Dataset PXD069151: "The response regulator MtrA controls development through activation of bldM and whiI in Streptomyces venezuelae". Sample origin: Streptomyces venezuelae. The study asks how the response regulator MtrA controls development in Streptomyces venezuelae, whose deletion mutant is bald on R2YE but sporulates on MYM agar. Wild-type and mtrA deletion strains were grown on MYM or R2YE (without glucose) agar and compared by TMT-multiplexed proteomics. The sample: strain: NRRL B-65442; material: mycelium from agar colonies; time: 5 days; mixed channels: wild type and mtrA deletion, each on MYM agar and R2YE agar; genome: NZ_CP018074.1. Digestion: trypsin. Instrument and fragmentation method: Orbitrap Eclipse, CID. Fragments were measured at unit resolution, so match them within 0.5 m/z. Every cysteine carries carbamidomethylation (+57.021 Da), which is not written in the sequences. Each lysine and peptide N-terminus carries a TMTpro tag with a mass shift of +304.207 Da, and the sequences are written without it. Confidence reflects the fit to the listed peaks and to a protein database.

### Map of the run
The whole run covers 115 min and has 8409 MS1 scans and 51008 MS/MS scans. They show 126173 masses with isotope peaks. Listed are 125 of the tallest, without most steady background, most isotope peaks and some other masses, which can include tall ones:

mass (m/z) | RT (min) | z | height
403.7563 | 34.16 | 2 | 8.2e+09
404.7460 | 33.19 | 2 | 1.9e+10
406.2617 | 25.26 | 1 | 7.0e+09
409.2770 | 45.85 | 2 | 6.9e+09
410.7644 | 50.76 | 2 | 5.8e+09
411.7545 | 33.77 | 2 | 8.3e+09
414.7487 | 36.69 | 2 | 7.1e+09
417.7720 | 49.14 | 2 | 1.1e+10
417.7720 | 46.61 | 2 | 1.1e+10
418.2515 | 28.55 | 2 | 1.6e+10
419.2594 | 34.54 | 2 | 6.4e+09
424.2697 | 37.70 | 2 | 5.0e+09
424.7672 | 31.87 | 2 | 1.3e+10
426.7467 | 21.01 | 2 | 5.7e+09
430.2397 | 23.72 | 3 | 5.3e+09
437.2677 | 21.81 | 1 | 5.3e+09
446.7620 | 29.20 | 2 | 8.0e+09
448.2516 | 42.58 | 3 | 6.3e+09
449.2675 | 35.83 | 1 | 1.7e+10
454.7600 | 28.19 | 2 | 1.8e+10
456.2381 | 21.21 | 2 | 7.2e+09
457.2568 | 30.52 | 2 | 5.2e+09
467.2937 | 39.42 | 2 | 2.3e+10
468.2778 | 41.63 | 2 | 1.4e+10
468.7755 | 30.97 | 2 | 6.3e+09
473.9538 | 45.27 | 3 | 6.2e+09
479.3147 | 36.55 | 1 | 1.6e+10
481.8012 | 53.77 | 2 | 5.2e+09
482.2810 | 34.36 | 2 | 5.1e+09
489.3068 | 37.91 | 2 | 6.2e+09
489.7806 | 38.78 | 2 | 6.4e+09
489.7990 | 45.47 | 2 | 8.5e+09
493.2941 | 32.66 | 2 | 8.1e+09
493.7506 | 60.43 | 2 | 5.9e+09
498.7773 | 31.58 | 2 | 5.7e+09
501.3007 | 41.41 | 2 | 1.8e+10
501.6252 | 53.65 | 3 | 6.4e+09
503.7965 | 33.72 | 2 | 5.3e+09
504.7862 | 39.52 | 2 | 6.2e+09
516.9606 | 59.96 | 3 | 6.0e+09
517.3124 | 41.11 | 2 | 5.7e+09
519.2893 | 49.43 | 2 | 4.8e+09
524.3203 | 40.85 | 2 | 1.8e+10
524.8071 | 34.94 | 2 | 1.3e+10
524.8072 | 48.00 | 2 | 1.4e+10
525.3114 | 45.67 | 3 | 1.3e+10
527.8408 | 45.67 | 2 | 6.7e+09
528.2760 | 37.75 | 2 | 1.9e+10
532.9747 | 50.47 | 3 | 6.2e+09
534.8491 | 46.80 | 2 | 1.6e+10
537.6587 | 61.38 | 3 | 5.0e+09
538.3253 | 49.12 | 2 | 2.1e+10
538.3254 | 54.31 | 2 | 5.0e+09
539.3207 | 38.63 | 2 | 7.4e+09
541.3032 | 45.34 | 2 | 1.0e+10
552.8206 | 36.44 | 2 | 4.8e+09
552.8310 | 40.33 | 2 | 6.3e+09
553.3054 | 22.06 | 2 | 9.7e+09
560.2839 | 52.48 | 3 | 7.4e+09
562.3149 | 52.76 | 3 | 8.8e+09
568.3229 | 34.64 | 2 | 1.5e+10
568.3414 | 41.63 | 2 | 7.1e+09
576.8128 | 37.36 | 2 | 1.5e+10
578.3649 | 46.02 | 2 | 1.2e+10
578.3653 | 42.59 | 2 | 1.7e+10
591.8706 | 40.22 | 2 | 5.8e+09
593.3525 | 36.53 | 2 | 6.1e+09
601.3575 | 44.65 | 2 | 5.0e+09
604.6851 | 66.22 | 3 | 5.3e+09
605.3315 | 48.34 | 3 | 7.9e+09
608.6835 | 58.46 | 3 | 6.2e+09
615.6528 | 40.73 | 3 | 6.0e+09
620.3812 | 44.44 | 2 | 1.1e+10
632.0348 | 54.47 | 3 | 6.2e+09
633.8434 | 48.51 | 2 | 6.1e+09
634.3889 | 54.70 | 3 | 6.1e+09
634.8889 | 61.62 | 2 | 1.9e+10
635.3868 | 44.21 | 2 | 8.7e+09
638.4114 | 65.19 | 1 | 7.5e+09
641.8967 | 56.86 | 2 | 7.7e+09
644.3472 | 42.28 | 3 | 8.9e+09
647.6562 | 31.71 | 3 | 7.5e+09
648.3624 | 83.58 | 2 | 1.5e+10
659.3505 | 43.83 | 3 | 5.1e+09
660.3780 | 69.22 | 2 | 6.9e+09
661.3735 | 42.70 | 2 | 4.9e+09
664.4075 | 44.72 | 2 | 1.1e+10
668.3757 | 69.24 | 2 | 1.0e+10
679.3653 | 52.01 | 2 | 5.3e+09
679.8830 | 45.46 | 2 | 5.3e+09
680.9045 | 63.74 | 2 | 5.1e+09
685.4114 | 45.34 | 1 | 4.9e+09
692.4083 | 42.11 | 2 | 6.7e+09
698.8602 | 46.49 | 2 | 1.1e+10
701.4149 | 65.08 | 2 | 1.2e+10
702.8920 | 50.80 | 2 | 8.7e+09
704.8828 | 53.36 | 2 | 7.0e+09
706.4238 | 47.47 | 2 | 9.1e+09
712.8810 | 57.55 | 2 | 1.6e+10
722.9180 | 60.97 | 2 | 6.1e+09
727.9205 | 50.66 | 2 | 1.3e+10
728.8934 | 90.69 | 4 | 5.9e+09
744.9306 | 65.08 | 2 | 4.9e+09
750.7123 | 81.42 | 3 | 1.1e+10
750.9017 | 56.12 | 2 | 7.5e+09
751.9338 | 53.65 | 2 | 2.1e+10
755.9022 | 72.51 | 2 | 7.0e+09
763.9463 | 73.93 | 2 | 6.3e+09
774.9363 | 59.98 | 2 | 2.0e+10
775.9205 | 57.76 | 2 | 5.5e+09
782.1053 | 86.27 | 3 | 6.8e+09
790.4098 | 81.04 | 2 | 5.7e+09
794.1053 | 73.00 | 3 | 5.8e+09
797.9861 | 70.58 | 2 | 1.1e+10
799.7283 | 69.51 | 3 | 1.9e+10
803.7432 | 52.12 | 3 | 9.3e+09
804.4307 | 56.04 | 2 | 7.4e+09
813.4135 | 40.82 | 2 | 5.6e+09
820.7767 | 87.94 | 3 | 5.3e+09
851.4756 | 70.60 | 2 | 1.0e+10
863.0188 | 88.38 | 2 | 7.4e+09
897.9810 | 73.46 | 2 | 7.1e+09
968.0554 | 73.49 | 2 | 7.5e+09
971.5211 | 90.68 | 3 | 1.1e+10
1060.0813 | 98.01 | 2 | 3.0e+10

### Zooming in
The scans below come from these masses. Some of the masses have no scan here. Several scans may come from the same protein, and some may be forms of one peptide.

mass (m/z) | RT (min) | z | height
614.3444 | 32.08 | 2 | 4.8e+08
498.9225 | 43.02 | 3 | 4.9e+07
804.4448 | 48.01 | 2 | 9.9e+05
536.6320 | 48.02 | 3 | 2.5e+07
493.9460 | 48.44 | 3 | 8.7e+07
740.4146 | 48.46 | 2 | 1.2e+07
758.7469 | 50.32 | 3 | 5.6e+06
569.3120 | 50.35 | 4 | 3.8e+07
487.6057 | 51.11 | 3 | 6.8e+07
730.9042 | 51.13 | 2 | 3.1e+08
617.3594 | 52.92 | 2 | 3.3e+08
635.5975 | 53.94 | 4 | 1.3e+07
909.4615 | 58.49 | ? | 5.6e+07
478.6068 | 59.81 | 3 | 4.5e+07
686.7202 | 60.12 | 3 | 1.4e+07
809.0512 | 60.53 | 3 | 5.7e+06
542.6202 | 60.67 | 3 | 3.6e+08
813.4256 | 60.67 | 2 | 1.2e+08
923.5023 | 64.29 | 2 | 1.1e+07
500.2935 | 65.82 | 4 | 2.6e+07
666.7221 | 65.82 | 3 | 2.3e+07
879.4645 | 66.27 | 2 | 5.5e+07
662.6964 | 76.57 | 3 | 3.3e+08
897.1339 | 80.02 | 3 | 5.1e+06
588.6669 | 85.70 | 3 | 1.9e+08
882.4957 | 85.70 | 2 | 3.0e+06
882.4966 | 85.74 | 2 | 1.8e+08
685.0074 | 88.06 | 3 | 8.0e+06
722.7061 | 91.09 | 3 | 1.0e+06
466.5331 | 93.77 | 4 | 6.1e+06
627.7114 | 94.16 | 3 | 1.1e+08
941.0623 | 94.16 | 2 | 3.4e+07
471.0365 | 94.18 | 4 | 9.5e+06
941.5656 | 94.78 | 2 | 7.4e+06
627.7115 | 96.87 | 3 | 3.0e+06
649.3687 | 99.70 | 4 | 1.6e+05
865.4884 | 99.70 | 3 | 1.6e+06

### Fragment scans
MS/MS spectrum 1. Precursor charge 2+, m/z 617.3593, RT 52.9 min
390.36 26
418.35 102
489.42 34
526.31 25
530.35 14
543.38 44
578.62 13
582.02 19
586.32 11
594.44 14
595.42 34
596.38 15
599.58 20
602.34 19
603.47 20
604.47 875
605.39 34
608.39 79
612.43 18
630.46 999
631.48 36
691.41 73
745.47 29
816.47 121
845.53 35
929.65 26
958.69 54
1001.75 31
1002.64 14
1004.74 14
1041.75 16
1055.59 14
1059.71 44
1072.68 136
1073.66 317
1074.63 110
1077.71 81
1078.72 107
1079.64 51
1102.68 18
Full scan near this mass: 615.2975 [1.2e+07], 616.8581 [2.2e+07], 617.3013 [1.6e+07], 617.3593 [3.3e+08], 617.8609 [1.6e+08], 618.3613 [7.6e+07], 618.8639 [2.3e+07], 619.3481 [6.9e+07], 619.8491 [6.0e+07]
Candidates, best first:
* LADSPGLTR, probability 0.99
Peak labels:
ion	m/z
y5	543.38
y6	630.46
y7	745.47
y8	816.47
b1	418.35
b2	489.42
b3	604.47
b4	691.41
b6	845.53
b7	958.69
b8	1059.71
y5-17	526.31
y6-18	612.43
a1	390.36
precursor-18^2	608.39
b3+i	605.39
y6+i	631.48

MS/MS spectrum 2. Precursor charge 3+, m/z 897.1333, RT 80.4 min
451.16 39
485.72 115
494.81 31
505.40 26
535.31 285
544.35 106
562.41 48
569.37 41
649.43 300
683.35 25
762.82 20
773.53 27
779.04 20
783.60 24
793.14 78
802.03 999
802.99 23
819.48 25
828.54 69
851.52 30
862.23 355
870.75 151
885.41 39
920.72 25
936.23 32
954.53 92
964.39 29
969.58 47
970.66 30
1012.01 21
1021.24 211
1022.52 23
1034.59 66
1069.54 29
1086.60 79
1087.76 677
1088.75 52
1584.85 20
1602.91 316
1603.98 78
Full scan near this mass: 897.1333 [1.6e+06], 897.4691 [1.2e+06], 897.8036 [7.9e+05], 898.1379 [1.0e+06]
Candidates, best first:
* EAGPGGQSVPPQFVNTGLPEFTR, probability 0.90
Peak labels:
ion	m/z
y5	649.43
y7	819.48
y9	1034.59
y14	1602.91
y14^2	802.03
y15^2	851.52
b2	505.40
b3	562.41
b6	773.53
b8^2	494.81
b9	1087.76
b14^2	828.54
b16^2	936.23
b18^2	1021.24
y4-17	535.31
y14-18	1584.85
y14-18^2	793.14
b3-18	544.35
b9+i	1088.75
y14+i	1603.98

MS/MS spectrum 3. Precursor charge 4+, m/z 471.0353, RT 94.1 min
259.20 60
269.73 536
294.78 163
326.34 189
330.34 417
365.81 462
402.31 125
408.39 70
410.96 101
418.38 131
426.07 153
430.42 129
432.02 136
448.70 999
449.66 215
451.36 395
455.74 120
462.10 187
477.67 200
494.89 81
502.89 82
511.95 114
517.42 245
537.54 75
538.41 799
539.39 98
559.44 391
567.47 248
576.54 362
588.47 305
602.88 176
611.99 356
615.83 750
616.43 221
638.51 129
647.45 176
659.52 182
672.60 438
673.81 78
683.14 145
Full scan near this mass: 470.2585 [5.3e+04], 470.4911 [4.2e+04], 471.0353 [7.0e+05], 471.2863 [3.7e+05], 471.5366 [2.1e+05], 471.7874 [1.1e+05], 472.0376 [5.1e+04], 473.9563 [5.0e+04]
Candidates, best first:
* IVAAAEEELLSK, probability 0.99
Peak labels:
ion	m/z
y1	451.36
y2	538.41
y2^2	269.73
y3^2	326.34
y6^2	511.95
y7^2	576.54
y8^2	611.99
y9^2	647.45
y10^2	683.14
b1	418.38
b2	517.42
b2^2	259.20
b3	588.47
b4	659.52
b6^2	430.42
b7^2	494.89
b8^2	559.44
b9^2	615.83
b10^2	672.60
y2+i	539.39

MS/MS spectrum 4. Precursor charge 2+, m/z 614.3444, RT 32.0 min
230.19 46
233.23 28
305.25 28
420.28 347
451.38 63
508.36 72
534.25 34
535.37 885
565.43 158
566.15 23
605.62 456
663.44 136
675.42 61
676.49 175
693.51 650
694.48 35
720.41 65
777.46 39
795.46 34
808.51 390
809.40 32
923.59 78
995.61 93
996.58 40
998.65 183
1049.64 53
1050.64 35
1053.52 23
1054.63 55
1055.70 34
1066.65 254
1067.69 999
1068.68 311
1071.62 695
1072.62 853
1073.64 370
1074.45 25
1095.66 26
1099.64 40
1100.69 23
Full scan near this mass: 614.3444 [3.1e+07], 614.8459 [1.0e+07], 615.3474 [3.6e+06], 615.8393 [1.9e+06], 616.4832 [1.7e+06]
Candidates, best first:
* DGEGGGK, probability 0.35
* DGGEGGK, probability 0.05
* anything else, probability 0.60
Peak labels (best match):
ion	m/z
y1	451.38
y2	508.36
y3	565.43
y6	808.51
b1	420.28
b4	663.44
b5	720.41
b6	777.46
precursor-18^2	605.62
y6+i	809.40

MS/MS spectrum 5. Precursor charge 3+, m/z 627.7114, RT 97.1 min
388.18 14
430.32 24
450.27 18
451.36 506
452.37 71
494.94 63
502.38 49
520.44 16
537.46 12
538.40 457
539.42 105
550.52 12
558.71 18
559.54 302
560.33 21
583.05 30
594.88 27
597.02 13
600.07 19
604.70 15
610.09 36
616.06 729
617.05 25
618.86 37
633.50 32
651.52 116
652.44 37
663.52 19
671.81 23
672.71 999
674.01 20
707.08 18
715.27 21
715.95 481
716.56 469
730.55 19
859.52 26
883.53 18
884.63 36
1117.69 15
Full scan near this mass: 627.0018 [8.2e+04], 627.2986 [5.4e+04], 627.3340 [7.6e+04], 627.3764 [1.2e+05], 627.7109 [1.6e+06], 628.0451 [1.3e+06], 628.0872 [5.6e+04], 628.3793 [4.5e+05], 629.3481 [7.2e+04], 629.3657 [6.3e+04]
The same neutral mass as scan 3, in a different charge state, but 3 min later. Recurring here: scan 3's b6^2, b7^2, b8^2, b9^2, b10^2, y1 and y2.
Candidates, best first:
* IVAAAEEELLSK, probability 0.99
Peak labels:
ion	m/z
y1	451.36
y2	538.40
y3	651.52
b6	859.52
b6^2	430.32
b7^2	494.94
b8^2	559.54
b9^2	616.06
b10^2	672.71
b11^2	715.95
y3-18	633.50
y1+i	452.37
y2+i	539.42
y3+i	652.44

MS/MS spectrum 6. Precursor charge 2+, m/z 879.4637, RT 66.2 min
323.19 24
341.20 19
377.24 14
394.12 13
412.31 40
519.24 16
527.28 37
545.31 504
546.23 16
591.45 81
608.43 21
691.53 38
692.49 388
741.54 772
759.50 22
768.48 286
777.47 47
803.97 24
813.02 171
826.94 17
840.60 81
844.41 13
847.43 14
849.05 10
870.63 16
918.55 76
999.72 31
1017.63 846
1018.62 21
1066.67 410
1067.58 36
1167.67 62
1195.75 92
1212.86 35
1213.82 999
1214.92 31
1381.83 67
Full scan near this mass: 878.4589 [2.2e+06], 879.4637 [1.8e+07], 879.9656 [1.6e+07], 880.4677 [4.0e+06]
Candidates, best first:
* GTGATPEVPVPATAAD, probability 0.90
Peak labels:
ion	m/z
y4	377.24
y6	545.31
y8	741.54
y9	840.60
y11	1066.67
y12	1167.67
b4	591.45
b5	692.49
b7	918.55
b8	1017.63
b10	1213.82
b12	1381.83
y6-18	527.28
b8-18	999.72
b10-18	1195.75
y6+i	546.23
b8+i	1018.62
y11+i	1067.58
b10+i	1214.92

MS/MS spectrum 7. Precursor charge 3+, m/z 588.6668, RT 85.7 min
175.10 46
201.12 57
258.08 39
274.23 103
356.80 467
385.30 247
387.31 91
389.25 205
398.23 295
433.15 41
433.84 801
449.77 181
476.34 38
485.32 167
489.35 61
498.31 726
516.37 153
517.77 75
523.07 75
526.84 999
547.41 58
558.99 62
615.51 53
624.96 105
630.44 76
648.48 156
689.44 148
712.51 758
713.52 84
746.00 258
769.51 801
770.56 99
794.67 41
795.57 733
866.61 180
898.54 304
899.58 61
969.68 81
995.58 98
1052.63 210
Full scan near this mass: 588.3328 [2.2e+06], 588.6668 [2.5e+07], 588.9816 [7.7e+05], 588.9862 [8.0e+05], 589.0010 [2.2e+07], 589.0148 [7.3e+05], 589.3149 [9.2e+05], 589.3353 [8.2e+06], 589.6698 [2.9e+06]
Candidates, best first:
* LETFAEGPVELVR, probability 0.99
Peak labels:
ion	m/z
y1	175.10
y2	274.23
y3	387.31
y4	516.37
y5	615.51
y6	712.51
y6^2	356.80
y7	769.51
y7^2	385.30
y8	898.54
y8^2	449.77
y9	969.68
y9^2	485.32
y10^2	558.99
b2	547.41
b3	648.48
b5	866.61
b5^2	433.84
b6	995.58
b6^2	498.31
b7	1052.63
b7^2	526.84
b9^2	624.96
b10^2	689.44
b11^2	746.00
y9-18^2	476.34
b3-18	630.44
b6-18^2	489.35
b7-18^2	517.77
b12^2 or b4	795.57
y6+i	713.52
y7+i	770.56
y8+i	899.58

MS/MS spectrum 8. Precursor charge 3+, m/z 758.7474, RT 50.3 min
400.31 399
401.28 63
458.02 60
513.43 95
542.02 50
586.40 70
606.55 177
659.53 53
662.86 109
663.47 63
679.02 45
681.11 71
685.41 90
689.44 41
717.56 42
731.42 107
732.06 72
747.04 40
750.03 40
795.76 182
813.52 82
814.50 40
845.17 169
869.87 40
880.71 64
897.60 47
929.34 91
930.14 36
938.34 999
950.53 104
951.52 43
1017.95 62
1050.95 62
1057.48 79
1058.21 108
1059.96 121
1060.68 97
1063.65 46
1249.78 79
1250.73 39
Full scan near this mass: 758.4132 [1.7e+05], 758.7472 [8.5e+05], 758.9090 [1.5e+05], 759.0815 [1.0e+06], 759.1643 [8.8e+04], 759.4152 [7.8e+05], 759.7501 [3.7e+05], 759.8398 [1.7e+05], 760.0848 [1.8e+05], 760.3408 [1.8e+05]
Candidates, best first:
* QLLTHQGELHQVADGPAR, probability 0.99
Peak labels:
ion	m/z
y4	400.31
y6	586.40
y7	685.41
y8	813.52
y9	950.53
y10	1063.65
y12	1249.78
y13^2	689.44
b3	659.53
b5	897.60
b6^2	513.43
b7^2	542.02
b8^2	606.55
b9^2	662.86
b10^2	731.42
b11^2	795.76
b12^2	845.17
b14^2	938.34
b14-18^2	929.34
y4+i	401.28
y8+i	814.50
y9+i	951.52
y12+i	1250.73

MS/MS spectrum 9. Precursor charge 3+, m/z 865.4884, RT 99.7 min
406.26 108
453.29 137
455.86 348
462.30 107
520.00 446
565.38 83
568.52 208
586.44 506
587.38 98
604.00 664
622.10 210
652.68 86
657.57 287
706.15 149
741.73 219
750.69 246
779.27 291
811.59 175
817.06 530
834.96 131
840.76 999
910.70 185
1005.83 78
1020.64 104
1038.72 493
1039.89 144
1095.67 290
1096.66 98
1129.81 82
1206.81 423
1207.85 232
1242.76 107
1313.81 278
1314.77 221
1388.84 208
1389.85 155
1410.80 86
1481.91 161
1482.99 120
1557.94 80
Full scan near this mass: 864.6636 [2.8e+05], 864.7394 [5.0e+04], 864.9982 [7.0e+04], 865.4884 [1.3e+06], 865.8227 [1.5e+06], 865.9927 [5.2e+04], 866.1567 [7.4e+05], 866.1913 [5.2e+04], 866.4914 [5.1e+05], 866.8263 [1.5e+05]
Candidates, best first:
* APLPQVQPAPPVPPEAIAQELAG, probability 0.90
Peak labels:
ion	m/z
y11	1095.67
y14	1388.84
b3	586.44
b5	811.59
b6	910.70
b6^2	455.86
b7	1038.72
b7^2	520.00
b9	1206.81
b9^2	604.00
b10^2	652.68
b12^2	750.69
b7-18	1020.64
b12-18^2	741.73
b3-18 or b8^2	568.52
b3+i	587.38
y11+i	1096.66
b9+i	1207.85
y14+i	1389.85

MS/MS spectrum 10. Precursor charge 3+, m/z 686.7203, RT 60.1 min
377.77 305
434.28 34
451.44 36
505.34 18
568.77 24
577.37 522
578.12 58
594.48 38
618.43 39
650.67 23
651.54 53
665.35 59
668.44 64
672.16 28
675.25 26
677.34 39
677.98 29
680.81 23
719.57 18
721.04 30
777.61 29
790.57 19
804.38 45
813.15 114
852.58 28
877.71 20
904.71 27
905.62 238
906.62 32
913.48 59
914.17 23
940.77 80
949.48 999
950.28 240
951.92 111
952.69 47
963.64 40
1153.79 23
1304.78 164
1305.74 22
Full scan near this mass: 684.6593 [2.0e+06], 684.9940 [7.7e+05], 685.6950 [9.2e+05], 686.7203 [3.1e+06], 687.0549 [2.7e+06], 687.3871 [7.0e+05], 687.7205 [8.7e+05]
Candidates, best first:
* EALTADGQVDFRK, probability 0.99
Peak labels:
ion	m/z
y1	451.44
y3^2	377.77
y7	1153.79
y7^2	577.37
y10^2	721.04
y11^2	777.61
y12^2	813.15
b1	434.28
b2	505.34
b3	618.43
b4	719.57
b5	790.57
b6	905.62
b10	1304.78
y4-17	852.58
b6+i	906.62
b10+i	1305.74

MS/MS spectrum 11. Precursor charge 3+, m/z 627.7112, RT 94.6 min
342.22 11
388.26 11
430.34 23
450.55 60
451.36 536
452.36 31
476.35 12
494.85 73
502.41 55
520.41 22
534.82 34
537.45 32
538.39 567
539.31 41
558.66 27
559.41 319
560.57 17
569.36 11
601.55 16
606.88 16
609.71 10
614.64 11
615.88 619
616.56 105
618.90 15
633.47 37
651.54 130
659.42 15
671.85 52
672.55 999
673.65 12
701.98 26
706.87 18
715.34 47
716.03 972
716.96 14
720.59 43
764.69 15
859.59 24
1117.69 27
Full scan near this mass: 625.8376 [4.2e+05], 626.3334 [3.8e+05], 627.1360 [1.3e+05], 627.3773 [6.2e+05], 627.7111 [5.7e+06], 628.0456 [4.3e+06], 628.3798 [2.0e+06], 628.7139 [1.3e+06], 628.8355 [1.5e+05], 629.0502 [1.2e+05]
The same neutral mass as scan 3, in a different charge state. Shared peaks include scan 3's b6^2, b7^2, b8^2, b9^2, b10^2, y1 and y2.
Candidates, best first:
* IVAAAEEELLSK, probability 0.99
Peak labels:
ion	m/z
y1	451.36
y2	538.39
y3	651.54
b6	859.59
b6^2	430.34
b7^2	494.85
b8	1117.69
b8^2	559.41
b9^2	615.88
b10^2	672.55
b11^2	716.03
y2-18	520.41
y3-18	633.47
y1+i	452.36
y2+i	539.31

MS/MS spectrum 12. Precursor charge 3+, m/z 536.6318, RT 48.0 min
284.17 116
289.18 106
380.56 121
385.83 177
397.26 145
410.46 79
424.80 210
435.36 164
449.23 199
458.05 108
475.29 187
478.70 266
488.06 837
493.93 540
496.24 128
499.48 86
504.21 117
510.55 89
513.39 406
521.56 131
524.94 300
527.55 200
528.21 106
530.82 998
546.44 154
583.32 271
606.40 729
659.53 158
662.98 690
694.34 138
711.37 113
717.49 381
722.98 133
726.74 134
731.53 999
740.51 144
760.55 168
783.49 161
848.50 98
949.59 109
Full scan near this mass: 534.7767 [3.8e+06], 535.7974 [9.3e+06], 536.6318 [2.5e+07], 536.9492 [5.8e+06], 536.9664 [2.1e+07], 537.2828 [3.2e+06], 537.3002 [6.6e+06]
Against scan 8, the neutral mass is about 666.35 Da lighter. The peaks in common include that scan's b3, b6^2, b8^2, b9^2 and b10^2. Shifted by that mass: scan 8's y9 to 284.17 (y2 here), y10 to 397.26 (y3 here), y12 to 583.32 (y5 here).
Candidates, best first:
* QLLTHQGELHQ, probability 0.99
Peak labels:
ion	m/z
y2	284.17
y3	397.26
y5	583.32
y6	711.37
y7	848.50
y7^2	424.80
y8	949.59
y8^2	475.29
b2	546.44
b3	659.53
b4	760.55
b5^2	449.23
b6^2	513.39
b8^2	606.40
b9^2	662.98
b10^2	731.53
b10^3	488.06
y6-17	694.34
precursor-18^3	530.82

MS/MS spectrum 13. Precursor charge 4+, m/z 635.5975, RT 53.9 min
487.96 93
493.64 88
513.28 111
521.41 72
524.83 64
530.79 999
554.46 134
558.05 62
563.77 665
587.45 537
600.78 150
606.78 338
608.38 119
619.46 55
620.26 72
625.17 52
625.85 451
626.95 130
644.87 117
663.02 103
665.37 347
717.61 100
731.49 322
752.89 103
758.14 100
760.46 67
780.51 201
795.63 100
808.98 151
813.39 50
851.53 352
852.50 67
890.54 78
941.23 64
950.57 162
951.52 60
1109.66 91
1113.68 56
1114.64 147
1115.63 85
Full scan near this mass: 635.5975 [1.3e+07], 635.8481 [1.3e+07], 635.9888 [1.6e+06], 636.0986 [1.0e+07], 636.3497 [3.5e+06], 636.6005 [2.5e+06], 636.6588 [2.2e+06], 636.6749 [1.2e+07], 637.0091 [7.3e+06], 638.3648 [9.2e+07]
Relative to scan 8, this peptide measures about 265.14 Da heavier. Recurring here: that scan's b6^2, b8^2, b9^2, b10^2 and b11^2. Shifted by that mass: that scan's y6 to 851.53 (y9 here), y7 to 950.57 (y10 here).
Candidates, best first:
* QLLTHQGELHQVADGPARPAP, probability 0.99
Peak labels:
ion	m/z
y6	608.38
y8	780.51
y9	851.53
y10	950.57
y15^2	758.14
y17^2	890.54
y18^2	941.23
b4	760.46
b6^2	513.28
b8^2	606.78
b9^2	663.02
b10^2	731.49
b11^2	795.63
b12^3	563.77
b13^3	587.45
b14^3	625.85
b15^3	644.87
b18^3	752.89
b20^3	808.98
b11^3 or y11-18^2	530.79
y9+i	852.50
y10+i	951.52

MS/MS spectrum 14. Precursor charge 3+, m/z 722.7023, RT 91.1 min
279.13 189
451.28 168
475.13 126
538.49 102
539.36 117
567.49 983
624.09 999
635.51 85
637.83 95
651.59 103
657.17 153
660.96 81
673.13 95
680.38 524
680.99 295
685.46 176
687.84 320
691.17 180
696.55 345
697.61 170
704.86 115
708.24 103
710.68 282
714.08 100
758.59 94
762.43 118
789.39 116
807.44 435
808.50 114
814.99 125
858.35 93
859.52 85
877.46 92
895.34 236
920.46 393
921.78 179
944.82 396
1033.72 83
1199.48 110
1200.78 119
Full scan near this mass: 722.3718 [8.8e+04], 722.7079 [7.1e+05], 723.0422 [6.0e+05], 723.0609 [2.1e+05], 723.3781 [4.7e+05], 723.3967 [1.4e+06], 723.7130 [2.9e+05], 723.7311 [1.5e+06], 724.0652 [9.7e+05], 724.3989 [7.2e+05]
Candidates, best first:
* AEASDVANAILDGADAVM(+15.99)L, probability 0.90
Peak labels:
ion	m/z
y2	279.13
y6	635.51
y8	807.44
y9	920.46
y10	1033.72
b6	877.46
b9^2	567.49
b10^2	624.09
b11^2	680.38
b16^2	895.34
b17^2	944.82
y8-18	789.39
y8+i	808.50

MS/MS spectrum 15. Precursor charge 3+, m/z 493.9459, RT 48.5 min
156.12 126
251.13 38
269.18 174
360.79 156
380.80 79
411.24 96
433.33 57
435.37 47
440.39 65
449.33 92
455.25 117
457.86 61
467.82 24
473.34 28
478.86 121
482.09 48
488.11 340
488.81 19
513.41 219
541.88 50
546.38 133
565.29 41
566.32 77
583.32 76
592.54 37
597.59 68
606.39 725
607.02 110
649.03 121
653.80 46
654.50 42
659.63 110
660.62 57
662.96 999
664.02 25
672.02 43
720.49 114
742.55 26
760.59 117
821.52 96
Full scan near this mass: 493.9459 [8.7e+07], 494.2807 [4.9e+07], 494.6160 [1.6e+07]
Against scan 12, the neutral mass is about 128.06 Da lighter. The peaks in common include that scan's b2, b4, b5^2, b6^2, b8^2 and b9^2. Shifted by that mass: scan 12's y2 to 156.12 (y1 here), y3 to 269.18 (y2 here), y5 to 455.25 (y4 here), y6 to 583.32 (y5 here), y7 to 720.49 (y6 here).
Candidates, best first:
* QLLTHQGELH, probability 0.99
Peak labels:
ion	m/z
y1	156.12
y2	269.18
y4	455.25
y5	583.32
y6	720.49
y6^2	360.79
y7	821.52
y7^2	411.24
y8^2	467.82
b1	433.33
b2	546.38
b4	760.59
b5^2	449.33
b6^2	513.41
b7^2	541.88
b8^2	606.39
b9^2	662.96
y2-18	251.13
y5-18	565.29
y5-17	566.32
b4-18	742.55
b5-18^2	440.39
precursor-18^3	488.11

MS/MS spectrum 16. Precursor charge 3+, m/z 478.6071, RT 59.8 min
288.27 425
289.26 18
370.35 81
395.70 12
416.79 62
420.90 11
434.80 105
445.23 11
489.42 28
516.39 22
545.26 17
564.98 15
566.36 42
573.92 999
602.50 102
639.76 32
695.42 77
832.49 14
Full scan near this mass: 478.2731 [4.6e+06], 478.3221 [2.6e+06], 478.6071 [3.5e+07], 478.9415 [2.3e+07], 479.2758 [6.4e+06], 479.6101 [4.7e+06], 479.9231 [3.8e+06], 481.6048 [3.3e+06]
Candidates, best first:
* AIIHEYDLR, probability 0.50
* AILHEYDLR, probability 0.50
Peak labels (best match):
ion	m/z
y2	288.27
y4	566.36
y5	695.42
y6	832.49
y6^2	416.79
b2	489.42
b3	602.50
b4^2	370.35
b5^2	434.80
b6^2	516.39
b7^2	573.92

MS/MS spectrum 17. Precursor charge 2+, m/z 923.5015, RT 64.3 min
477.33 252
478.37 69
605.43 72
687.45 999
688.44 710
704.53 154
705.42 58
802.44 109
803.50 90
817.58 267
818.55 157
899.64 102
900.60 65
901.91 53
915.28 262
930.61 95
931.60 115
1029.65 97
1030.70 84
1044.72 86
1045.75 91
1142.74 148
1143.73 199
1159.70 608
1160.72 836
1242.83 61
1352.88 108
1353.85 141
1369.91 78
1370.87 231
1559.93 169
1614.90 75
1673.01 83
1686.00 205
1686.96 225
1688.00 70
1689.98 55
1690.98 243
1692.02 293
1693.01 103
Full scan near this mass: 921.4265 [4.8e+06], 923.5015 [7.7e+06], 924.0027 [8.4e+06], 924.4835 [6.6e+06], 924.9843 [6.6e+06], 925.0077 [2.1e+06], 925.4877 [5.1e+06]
Candidates, best first:
* GDQVLINDGNVELR, probability 0.99
Peak labels:
ion	m/z
y6	687.45
y7	802.44
y9	1029.65
y10	1142.74
y12	1369.91
b2	477.33
b3	605.43
b4	704.53
b5	817.58
b6	930.61
b7	1044.72
b8	1159.70
y12-17	1352.88
b2+i	478.37
b4+i	705.42
b5+i	818.55

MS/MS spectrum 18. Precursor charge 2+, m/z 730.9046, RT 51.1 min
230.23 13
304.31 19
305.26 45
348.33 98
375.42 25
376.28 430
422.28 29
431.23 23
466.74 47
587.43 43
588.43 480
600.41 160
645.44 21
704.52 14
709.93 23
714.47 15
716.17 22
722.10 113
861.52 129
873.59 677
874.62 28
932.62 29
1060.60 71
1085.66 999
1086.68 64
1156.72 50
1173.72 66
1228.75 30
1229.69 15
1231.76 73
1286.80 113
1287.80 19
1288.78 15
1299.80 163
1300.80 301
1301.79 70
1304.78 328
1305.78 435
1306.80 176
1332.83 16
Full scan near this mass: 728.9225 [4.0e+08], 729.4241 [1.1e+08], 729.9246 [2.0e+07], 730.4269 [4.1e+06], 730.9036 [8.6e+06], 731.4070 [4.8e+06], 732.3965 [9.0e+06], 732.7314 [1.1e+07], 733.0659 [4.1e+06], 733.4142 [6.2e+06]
Candidates, best first:
* APDGSEAQIIR, probability 0.99
Peak labels:
ion	m/z
y5	600.41
y8	873.59
y10	1085.66
b1	376.28
b3	588.43
b4	645.44
b6	861.52
b7	932.62
b8	1060.60
b9	1173.72
b10	1286.80
b5-18	714.47
b9-17	1156.72
a1	348.33
precursor-18^2	722.10
y8+i	874.62
y10+i	1086.68
b10+i	1287.80

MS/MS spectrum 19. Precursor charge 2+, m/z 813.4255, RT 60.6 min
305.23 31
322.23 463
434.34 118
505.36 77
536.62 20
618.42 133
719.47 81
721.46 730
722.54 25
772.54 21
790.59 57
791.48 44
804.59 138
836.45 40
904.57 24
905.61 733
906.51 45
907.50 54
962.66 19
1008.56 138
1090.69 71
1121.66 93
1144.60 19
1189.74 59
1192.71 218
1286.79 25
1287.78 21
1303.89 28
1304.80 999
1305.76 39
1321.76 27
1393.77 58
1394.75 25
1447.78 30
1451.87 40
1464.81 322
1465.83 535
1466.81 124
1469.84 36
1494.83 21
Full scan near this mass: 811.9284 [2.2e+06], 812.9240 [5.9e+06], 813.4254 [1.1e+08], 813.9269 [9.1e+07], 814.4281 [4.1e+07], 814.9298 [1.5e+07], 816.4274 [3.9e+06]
Compared with scan 10, the neutral mass is about 432.30 Da lighter. Recurring here: scan 10's b1, b2, b3, b4, b5, b6 and b10. Moved by the same mass: scan 10's y7 to 721.46 (y6 here).
Candidates, best first:
* EALTADGQVDFR, probability 0.99
Peak labels:
ion	m/z
y2	322.23
y6	721.46
y7	836.45
y8	907.50
y9	1008.56
y10	1121.66
y11	1192.71
b1	434.34
b2	505.36
b3	618.42
b4	719.47
b5	790.59
b6	905.61
b7	962.66
b8	1090.69
b9	1189.74
b10	1304.80
b11	1451.87
y2-17	305.23
b5-18	772.54
b10-18	1286.79
precursor-18^2	804.59
y6+i	722.54
b6+i	906.51
b10+i	1305.76

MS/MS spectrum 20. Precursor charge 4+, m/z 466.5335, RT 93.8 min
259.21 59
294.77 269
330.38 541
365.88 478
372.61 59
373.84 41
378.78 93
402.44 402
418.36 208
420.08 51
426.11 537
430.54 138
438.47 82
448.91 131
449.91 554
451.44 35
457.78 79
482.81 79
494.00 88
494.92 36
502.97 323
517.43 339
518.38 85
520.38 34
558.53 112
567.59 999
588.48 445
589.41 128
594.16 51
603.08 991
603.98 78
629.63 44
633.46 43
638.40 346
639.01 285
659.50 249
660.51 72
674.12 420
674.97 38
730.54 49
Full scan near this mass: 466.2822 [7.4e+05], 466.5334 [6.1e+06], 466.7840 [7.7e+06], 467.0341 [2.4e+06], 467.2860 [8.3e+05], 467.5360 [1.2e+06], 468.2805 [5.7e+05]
Relative to scan 11, this peptide measures about 18.01 Da lighter. Shared peaks include that scan's b6^2 and y1. Moved by the same mass: that scan's y2 to 520.38, y3 to 633.46.
Candidates, best first:
* IVAAAEEELLS(-18.01)K, probability 0.75
* IVAAAEEE(-18.01)LLSK, probability 0.10
* anything else, probability 0.15
Peak labels (best match):
ion	m/z
y1	451.44
y2	520.38
y3	633.46
y5^2	438.47
y6^2	502.97
y7^2	567.59
y8^2	603.08
y9^2	638.40
y10^2	674.12
b1	418.36
b2	517.43
b3	588.48
b3^2	294.77
b4	659.50
b5	730.54
b6^2	430.54
y6-18^2	494.00
y7-18^2	558.53
b2+i	518.38
b3+i	589.41
b4+i	660.51

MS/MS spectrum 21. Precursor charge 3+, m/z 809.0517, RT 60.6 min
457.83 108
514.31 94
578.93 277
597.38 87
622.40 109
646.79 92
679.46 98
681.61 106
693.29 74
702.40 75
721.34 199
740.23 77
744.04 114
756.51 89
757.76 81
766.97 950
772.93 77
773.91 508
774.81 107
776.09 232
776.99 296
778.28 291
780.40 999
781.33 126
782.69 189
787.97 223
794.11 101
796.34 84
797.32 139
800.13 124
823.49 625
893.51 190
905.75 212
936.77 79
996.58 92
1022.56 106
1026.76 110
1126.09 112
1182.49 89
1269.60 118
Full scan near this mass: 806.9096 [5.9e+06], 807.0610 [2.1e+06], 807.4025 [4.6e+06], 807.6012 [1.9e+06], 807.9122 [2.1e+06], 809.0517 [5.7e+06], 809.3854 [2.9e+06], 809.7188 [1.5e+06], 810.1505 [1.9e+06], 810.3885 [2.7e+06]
Candidates, best first:
* ELHTELESCELPGGYCAR, probability 0.99
Peak labels:
ion	m/z
y7	780.40
y8	893.51
y9	1022.56
y10	1182.49
y11	1269.60
y13^2	756.51
y17^2	996.58
b5^2	457.83
b6^2	514.31
b7^2	578.93
b8^2	622.40
b9^2	702.40
b10^2	766.97
b11^2	823.49
b17^2	1126.09
b9-18^2	693.29
y7+i	781.33

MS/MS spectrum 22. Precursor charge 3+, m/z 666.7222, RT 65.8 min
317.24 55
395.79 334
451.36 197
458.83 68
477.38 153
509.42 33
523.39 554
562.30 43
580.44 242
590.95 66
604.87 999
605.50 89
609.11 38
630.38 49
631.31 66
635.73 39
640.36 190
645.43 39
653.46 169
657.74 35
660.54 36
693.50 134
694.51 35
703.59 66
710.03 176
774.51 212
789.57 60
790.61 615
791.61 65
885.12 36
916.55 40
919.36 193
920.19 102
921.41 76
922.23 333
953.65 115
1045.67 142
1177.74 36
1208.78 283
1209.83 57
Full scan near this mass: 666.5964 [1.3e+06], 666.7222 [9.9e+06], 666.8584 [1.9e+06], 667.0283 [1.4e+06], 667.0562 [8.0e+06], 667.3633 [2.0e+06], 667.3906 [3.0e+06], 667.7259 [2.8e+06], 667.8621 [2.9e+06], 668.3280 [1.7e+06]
Candidates, best first:
* RGDLAVEYPLEK, probability 0.99
Peak labels:
ion	m/z
y1	451.36
y2	580.44
y3	693.50
y4	790.61
y4^2	395.79
y5	953.65
y5^2	477.38
b3^2	317.24
b6	916.55
b6^2	458.83
b7	1045.67
b7^2	523.39
b8	1208.78
b8^2	604.87
b9^2	653.46
b10^2	710.03
b11^2	774.51
a5	789.57
y3+i	694.51
y4+i	791.61
b8+i	1209.83

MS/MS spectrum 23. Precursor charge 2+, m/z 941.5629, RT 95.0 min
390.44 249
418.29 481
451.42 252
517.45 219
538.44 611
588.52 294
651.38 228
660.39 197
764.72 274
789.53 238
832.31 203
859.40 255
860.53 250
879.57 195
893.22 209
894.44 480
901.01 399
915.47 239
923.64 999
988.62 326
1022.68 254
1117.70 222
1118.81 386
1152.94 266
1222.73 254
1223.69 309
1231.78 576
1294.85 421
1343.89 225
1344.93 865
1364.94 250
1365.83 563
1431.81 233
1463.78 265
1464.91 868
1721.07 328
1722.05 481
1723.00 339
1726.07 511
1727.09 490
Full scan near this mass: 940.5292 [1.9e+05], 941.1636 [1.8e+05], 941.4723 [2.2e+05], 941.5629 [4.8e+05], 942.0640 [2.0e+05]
Candidates, best first:
* IVAAAEEELLSK picked at isotope +1, probability 0.99
Peak labels:
ion	m/z
y1	451.42
y2	538.44
y3	651.38
y4	764.72
y6	1022.68
y8	1222.73
y10	1364.94
y11	1463.78
b1	418.29
b2	517.45
b3	588.52
b6	859.40
b7	988.62
b8	1117.70
b10	1343.89
a1	390.44

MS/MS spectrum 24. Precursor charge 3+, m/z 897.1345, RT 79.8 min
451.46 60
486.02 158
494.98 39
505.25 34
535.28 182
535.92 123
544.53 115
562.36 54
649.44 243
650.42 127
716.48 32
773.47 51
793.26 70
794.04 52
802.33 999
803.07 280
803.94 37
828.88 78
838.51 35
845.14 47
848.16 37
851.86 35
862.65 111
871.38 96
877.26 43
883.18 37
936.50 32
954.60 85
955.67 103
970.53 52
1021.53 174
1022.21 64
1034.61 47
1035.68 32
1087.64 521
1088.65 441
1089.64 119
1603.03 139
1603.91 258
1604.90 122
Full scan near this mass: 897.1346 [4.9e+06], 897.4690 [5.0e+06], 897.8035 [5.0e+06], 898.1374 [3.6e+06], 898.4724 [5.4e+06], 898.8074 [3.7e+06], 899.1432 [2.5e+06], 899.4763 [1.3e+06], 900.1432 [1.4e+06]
The same precursor as scan 2. Shared peaks include scan 2's b9, b14^2, b18^2, y5, y9, y14, y14^2 and y15^2.
Candidates, best first:
* EAGPGGQSVPPQFVNTGLPEFTR, probability 0.90
Peak labels:
ion	m/z
y5	649.44
y9	1034.61
y14	1603.03
y14^2	802.33
y15^2	851.86
b2	505.25
b3	562.36
b5	716.48
b6	773.47
b8^2	494.98
b9	1087.64
b14^2	828.88
b18^2	1021.53
y4-17	535.28
b8-18	970.53
b17-18^2	955.67
b9^2 or b3-18	544.53
y5+i	650.42
y9+i	1035.68
b9+i	1088.65

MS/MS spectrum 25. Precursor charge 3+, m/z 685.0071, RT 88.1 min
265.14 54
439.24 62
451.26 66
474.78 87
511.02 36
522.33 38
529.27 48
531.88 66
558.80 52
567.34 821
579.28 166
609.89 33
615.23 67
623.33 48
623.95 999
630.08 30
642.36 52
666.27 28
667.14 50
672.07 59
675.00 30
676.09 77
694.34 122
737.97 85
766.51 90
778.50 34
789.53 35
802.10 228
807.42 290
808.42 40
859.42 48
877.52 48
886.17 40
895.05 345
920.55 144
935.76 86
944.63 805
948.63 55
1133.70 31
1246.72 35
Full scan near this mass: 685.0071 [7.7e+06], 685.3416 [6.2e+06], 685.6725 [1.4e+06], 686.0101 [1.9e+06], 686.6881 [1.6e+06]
Against scan 14, this peptide measures about 113.09 Da lighter. Recurring here: scan 14's b6, b9^2, b10^2, b16^2 and b17^2. Moved by the same mass: scan 14's y6 to 522.33 (y5 here), y8 to 694.34 (y7 here), y9 to 807.42 (y8 here).
Candidates, best first:
* AEASDVANAILDGADAVM(+15.99), probability 0.99
Peak labels:
ion	m/z
y2	265.14
y4	451.26
y5	522.33
y6	579.28
y7	694.34
y8	807.42
b5	778.50
b6	877.52
b7	948.63
b7^2	474.78
b9	1133.70
b9^2	567.34
b10	1246.72
b10^2	623.95
b12^2	737.97
b13^2	766.51
b14^2	802.10
b16^2	895.05
b17^2	944.63
b16-18^2	886.17
b17-18^2	935.76
y9 or a7	920.55
y8+i	808.42

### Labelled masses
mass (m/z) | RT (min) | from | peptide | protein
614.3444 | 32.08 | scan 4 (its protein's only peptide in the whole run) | DGEGGGK (only a guess) | Lipoprotein (A0A5P2CQK9), if the peptide is right (rests on one peptide)
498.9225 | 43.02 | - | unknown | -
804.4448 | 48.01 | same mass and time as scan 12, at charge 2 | QLLTHQGELHQ | Nucleic acid/nucleotide deaminase of polymorphic system toxin (A0A5P2AVW7)
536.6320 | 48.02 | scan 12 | QLLTHQGELHQ | Nucleic acid/nucleotide deaminase of polymorphic system toxin (A0A5P2AVW7)
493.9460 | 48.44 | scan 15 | QLLTHQGELH | Nucleic acid/nucleotide deaminase of polymorphic system toxin (A0A5P2AVW7)
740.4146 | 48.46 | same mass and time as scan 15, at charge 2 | QLLTHQGELH | Nucleic acid/nucleotide deaminase of polymorphic system toxin (A0A5P2AVW7)
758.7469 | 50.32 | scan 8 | QLLTHQGELHQVADGPAR | Nucleic acid/nucleotide deaminase of polymorphic system toxin (A0A5P2AVW7)
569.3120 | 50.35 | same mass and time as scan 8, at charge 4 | QLLTHQGELHQVADGPAR | Nucleic acid/nucleotide deaminase of polymorphic system toxin (A0A5P2AVW7)
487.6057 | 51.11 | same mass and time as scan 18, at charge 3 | APDGSEAQIIR | Nucleic acid/nucleotide deaminase of polymorphic system toxin (A0A5P2AVW7)
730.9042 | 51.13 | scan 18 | APDGSEAQIIR | Nucleic acid/nucleotide deaminase of polymorphic system toxin (A0A5P2AVW7)
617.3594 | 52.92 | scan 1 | LADSPGLTR | non-specific serine/threonine protein kinase (A0A5P2D397)
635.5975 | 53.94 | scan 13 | QLLTHQGELHQVADGPARPAP | Nucleic acid/nucleotide deaminase of polymorphic system toxin (A0A5P2AVW7)
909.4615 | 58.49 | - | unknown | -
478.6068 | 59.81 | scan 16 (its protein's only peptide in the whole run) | AIIHEYDLR (I or L uncertain) | DUF4287 domain-containing protein (A0A5P2DIT8) (rests on one peptide)
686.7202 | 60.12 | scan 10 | EALTADGQVDFRK | Molybdopterin molybdenumtransferase (A0A5P2B427)
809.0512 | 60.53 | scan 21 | ELHTELESCELPGGYCAR | Nucleic acid/nucleotide deaminase of polymorphic system toxin (A0A5P2AVW7)
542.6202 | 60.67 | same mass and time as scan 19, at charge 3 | EALTADGQVDFR | Molybdopterin molybdenumtransferase (A0A5P2B427)
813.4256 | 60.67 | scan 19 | EALTADGQVDFR | Molybdopterin molybdenumtransferase (A0A5P2B427)
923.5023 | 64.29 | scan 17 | GDQVLINDGNVELR | pyk
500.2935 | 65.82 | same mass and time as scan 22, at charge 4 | RGDLAVEYPLEK | a variant or close relative of pyk
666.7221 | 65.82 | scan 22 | RGDLAVEYPLEK | a variant or close relative of pyk
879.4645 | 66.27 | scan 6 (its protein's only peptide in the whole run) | GTGATPEVPVPATAAD | nrdR (rests on one peptide)
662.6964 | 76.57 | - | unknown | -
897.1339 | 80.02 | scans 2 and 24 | EAGPGGQSVPPQFVNTGLPEFTR | Nucleic acid/nucleotide deaminase of polymorphic system toxin (A0A5P2AVW7)
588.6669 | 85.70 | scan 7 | LETFAEGPVELVR | pyk
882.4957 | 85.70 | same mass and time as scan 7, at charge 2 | LETFAEGPVELVR | pyk
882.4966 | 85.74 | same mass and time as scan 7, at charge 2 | LETFAEGPVELVR | pyk
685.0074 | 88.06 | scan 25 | AEASDVANAILDGADAVM(+15.99) | pyk
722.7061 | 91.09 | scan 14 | AEASDVANAILDGADAVM(+15.99)L | pyk
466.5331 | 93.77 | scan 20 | IVAAAEEELLS(-18.01)K (uncertain) | pyk, if the peptide is right
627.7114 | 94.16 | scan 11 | IVAAAEEELLSK | pyk
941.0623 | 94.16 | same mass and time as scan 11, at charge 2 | IVAAAEEELLSK | pyk
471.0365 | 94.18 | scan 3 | IVAAAEEELLSK | pyk
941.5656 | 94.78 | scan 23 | IVAAAEEELLSK picked at isotope +1 | pyk
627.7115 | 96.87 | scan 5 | IVAAAEEELLSK | pyk
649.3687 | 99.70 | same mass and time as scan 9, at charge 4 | APLPQVQPAPPVPPEAIAQELAG | Nucleic acid/nucleotide deaminase of polymorphic system toxin (A0A5P2AVW7)
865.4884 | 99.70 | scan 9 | APLPQVQPAPPVPPEAIAQELAG | Nucleic acid/nucleotide deaminase of polymorphic system toxin (A0A5P2AVW7)

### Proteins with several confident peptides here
- Scans 2, 8, 9, 12, 13, 15, 18, 21 and 24: 8 peptides of Nucleic acid/nucleotide deaminase of polymorphic system toxin (DEJ46_23945, A0A5P2AVW7). These scans cover residues 536-546, 575-592, 622-642, 645-667 and 763-785 of its 843 residues.
- Scans 3, 5, 7, 11, 14, 17, 22, 23 and 25: 6 peptides of Pyruvate kinase (pyk, A0A5P2ANV2) or of its close relatives. Scan 20 may belong here too.
- Scans 10 and 19: 2 peptides of Molybdopterin molybdenumtransferase (DEJ46_23525, A0A5P2B427). These scans cover residues 280-292 of its 422 residues.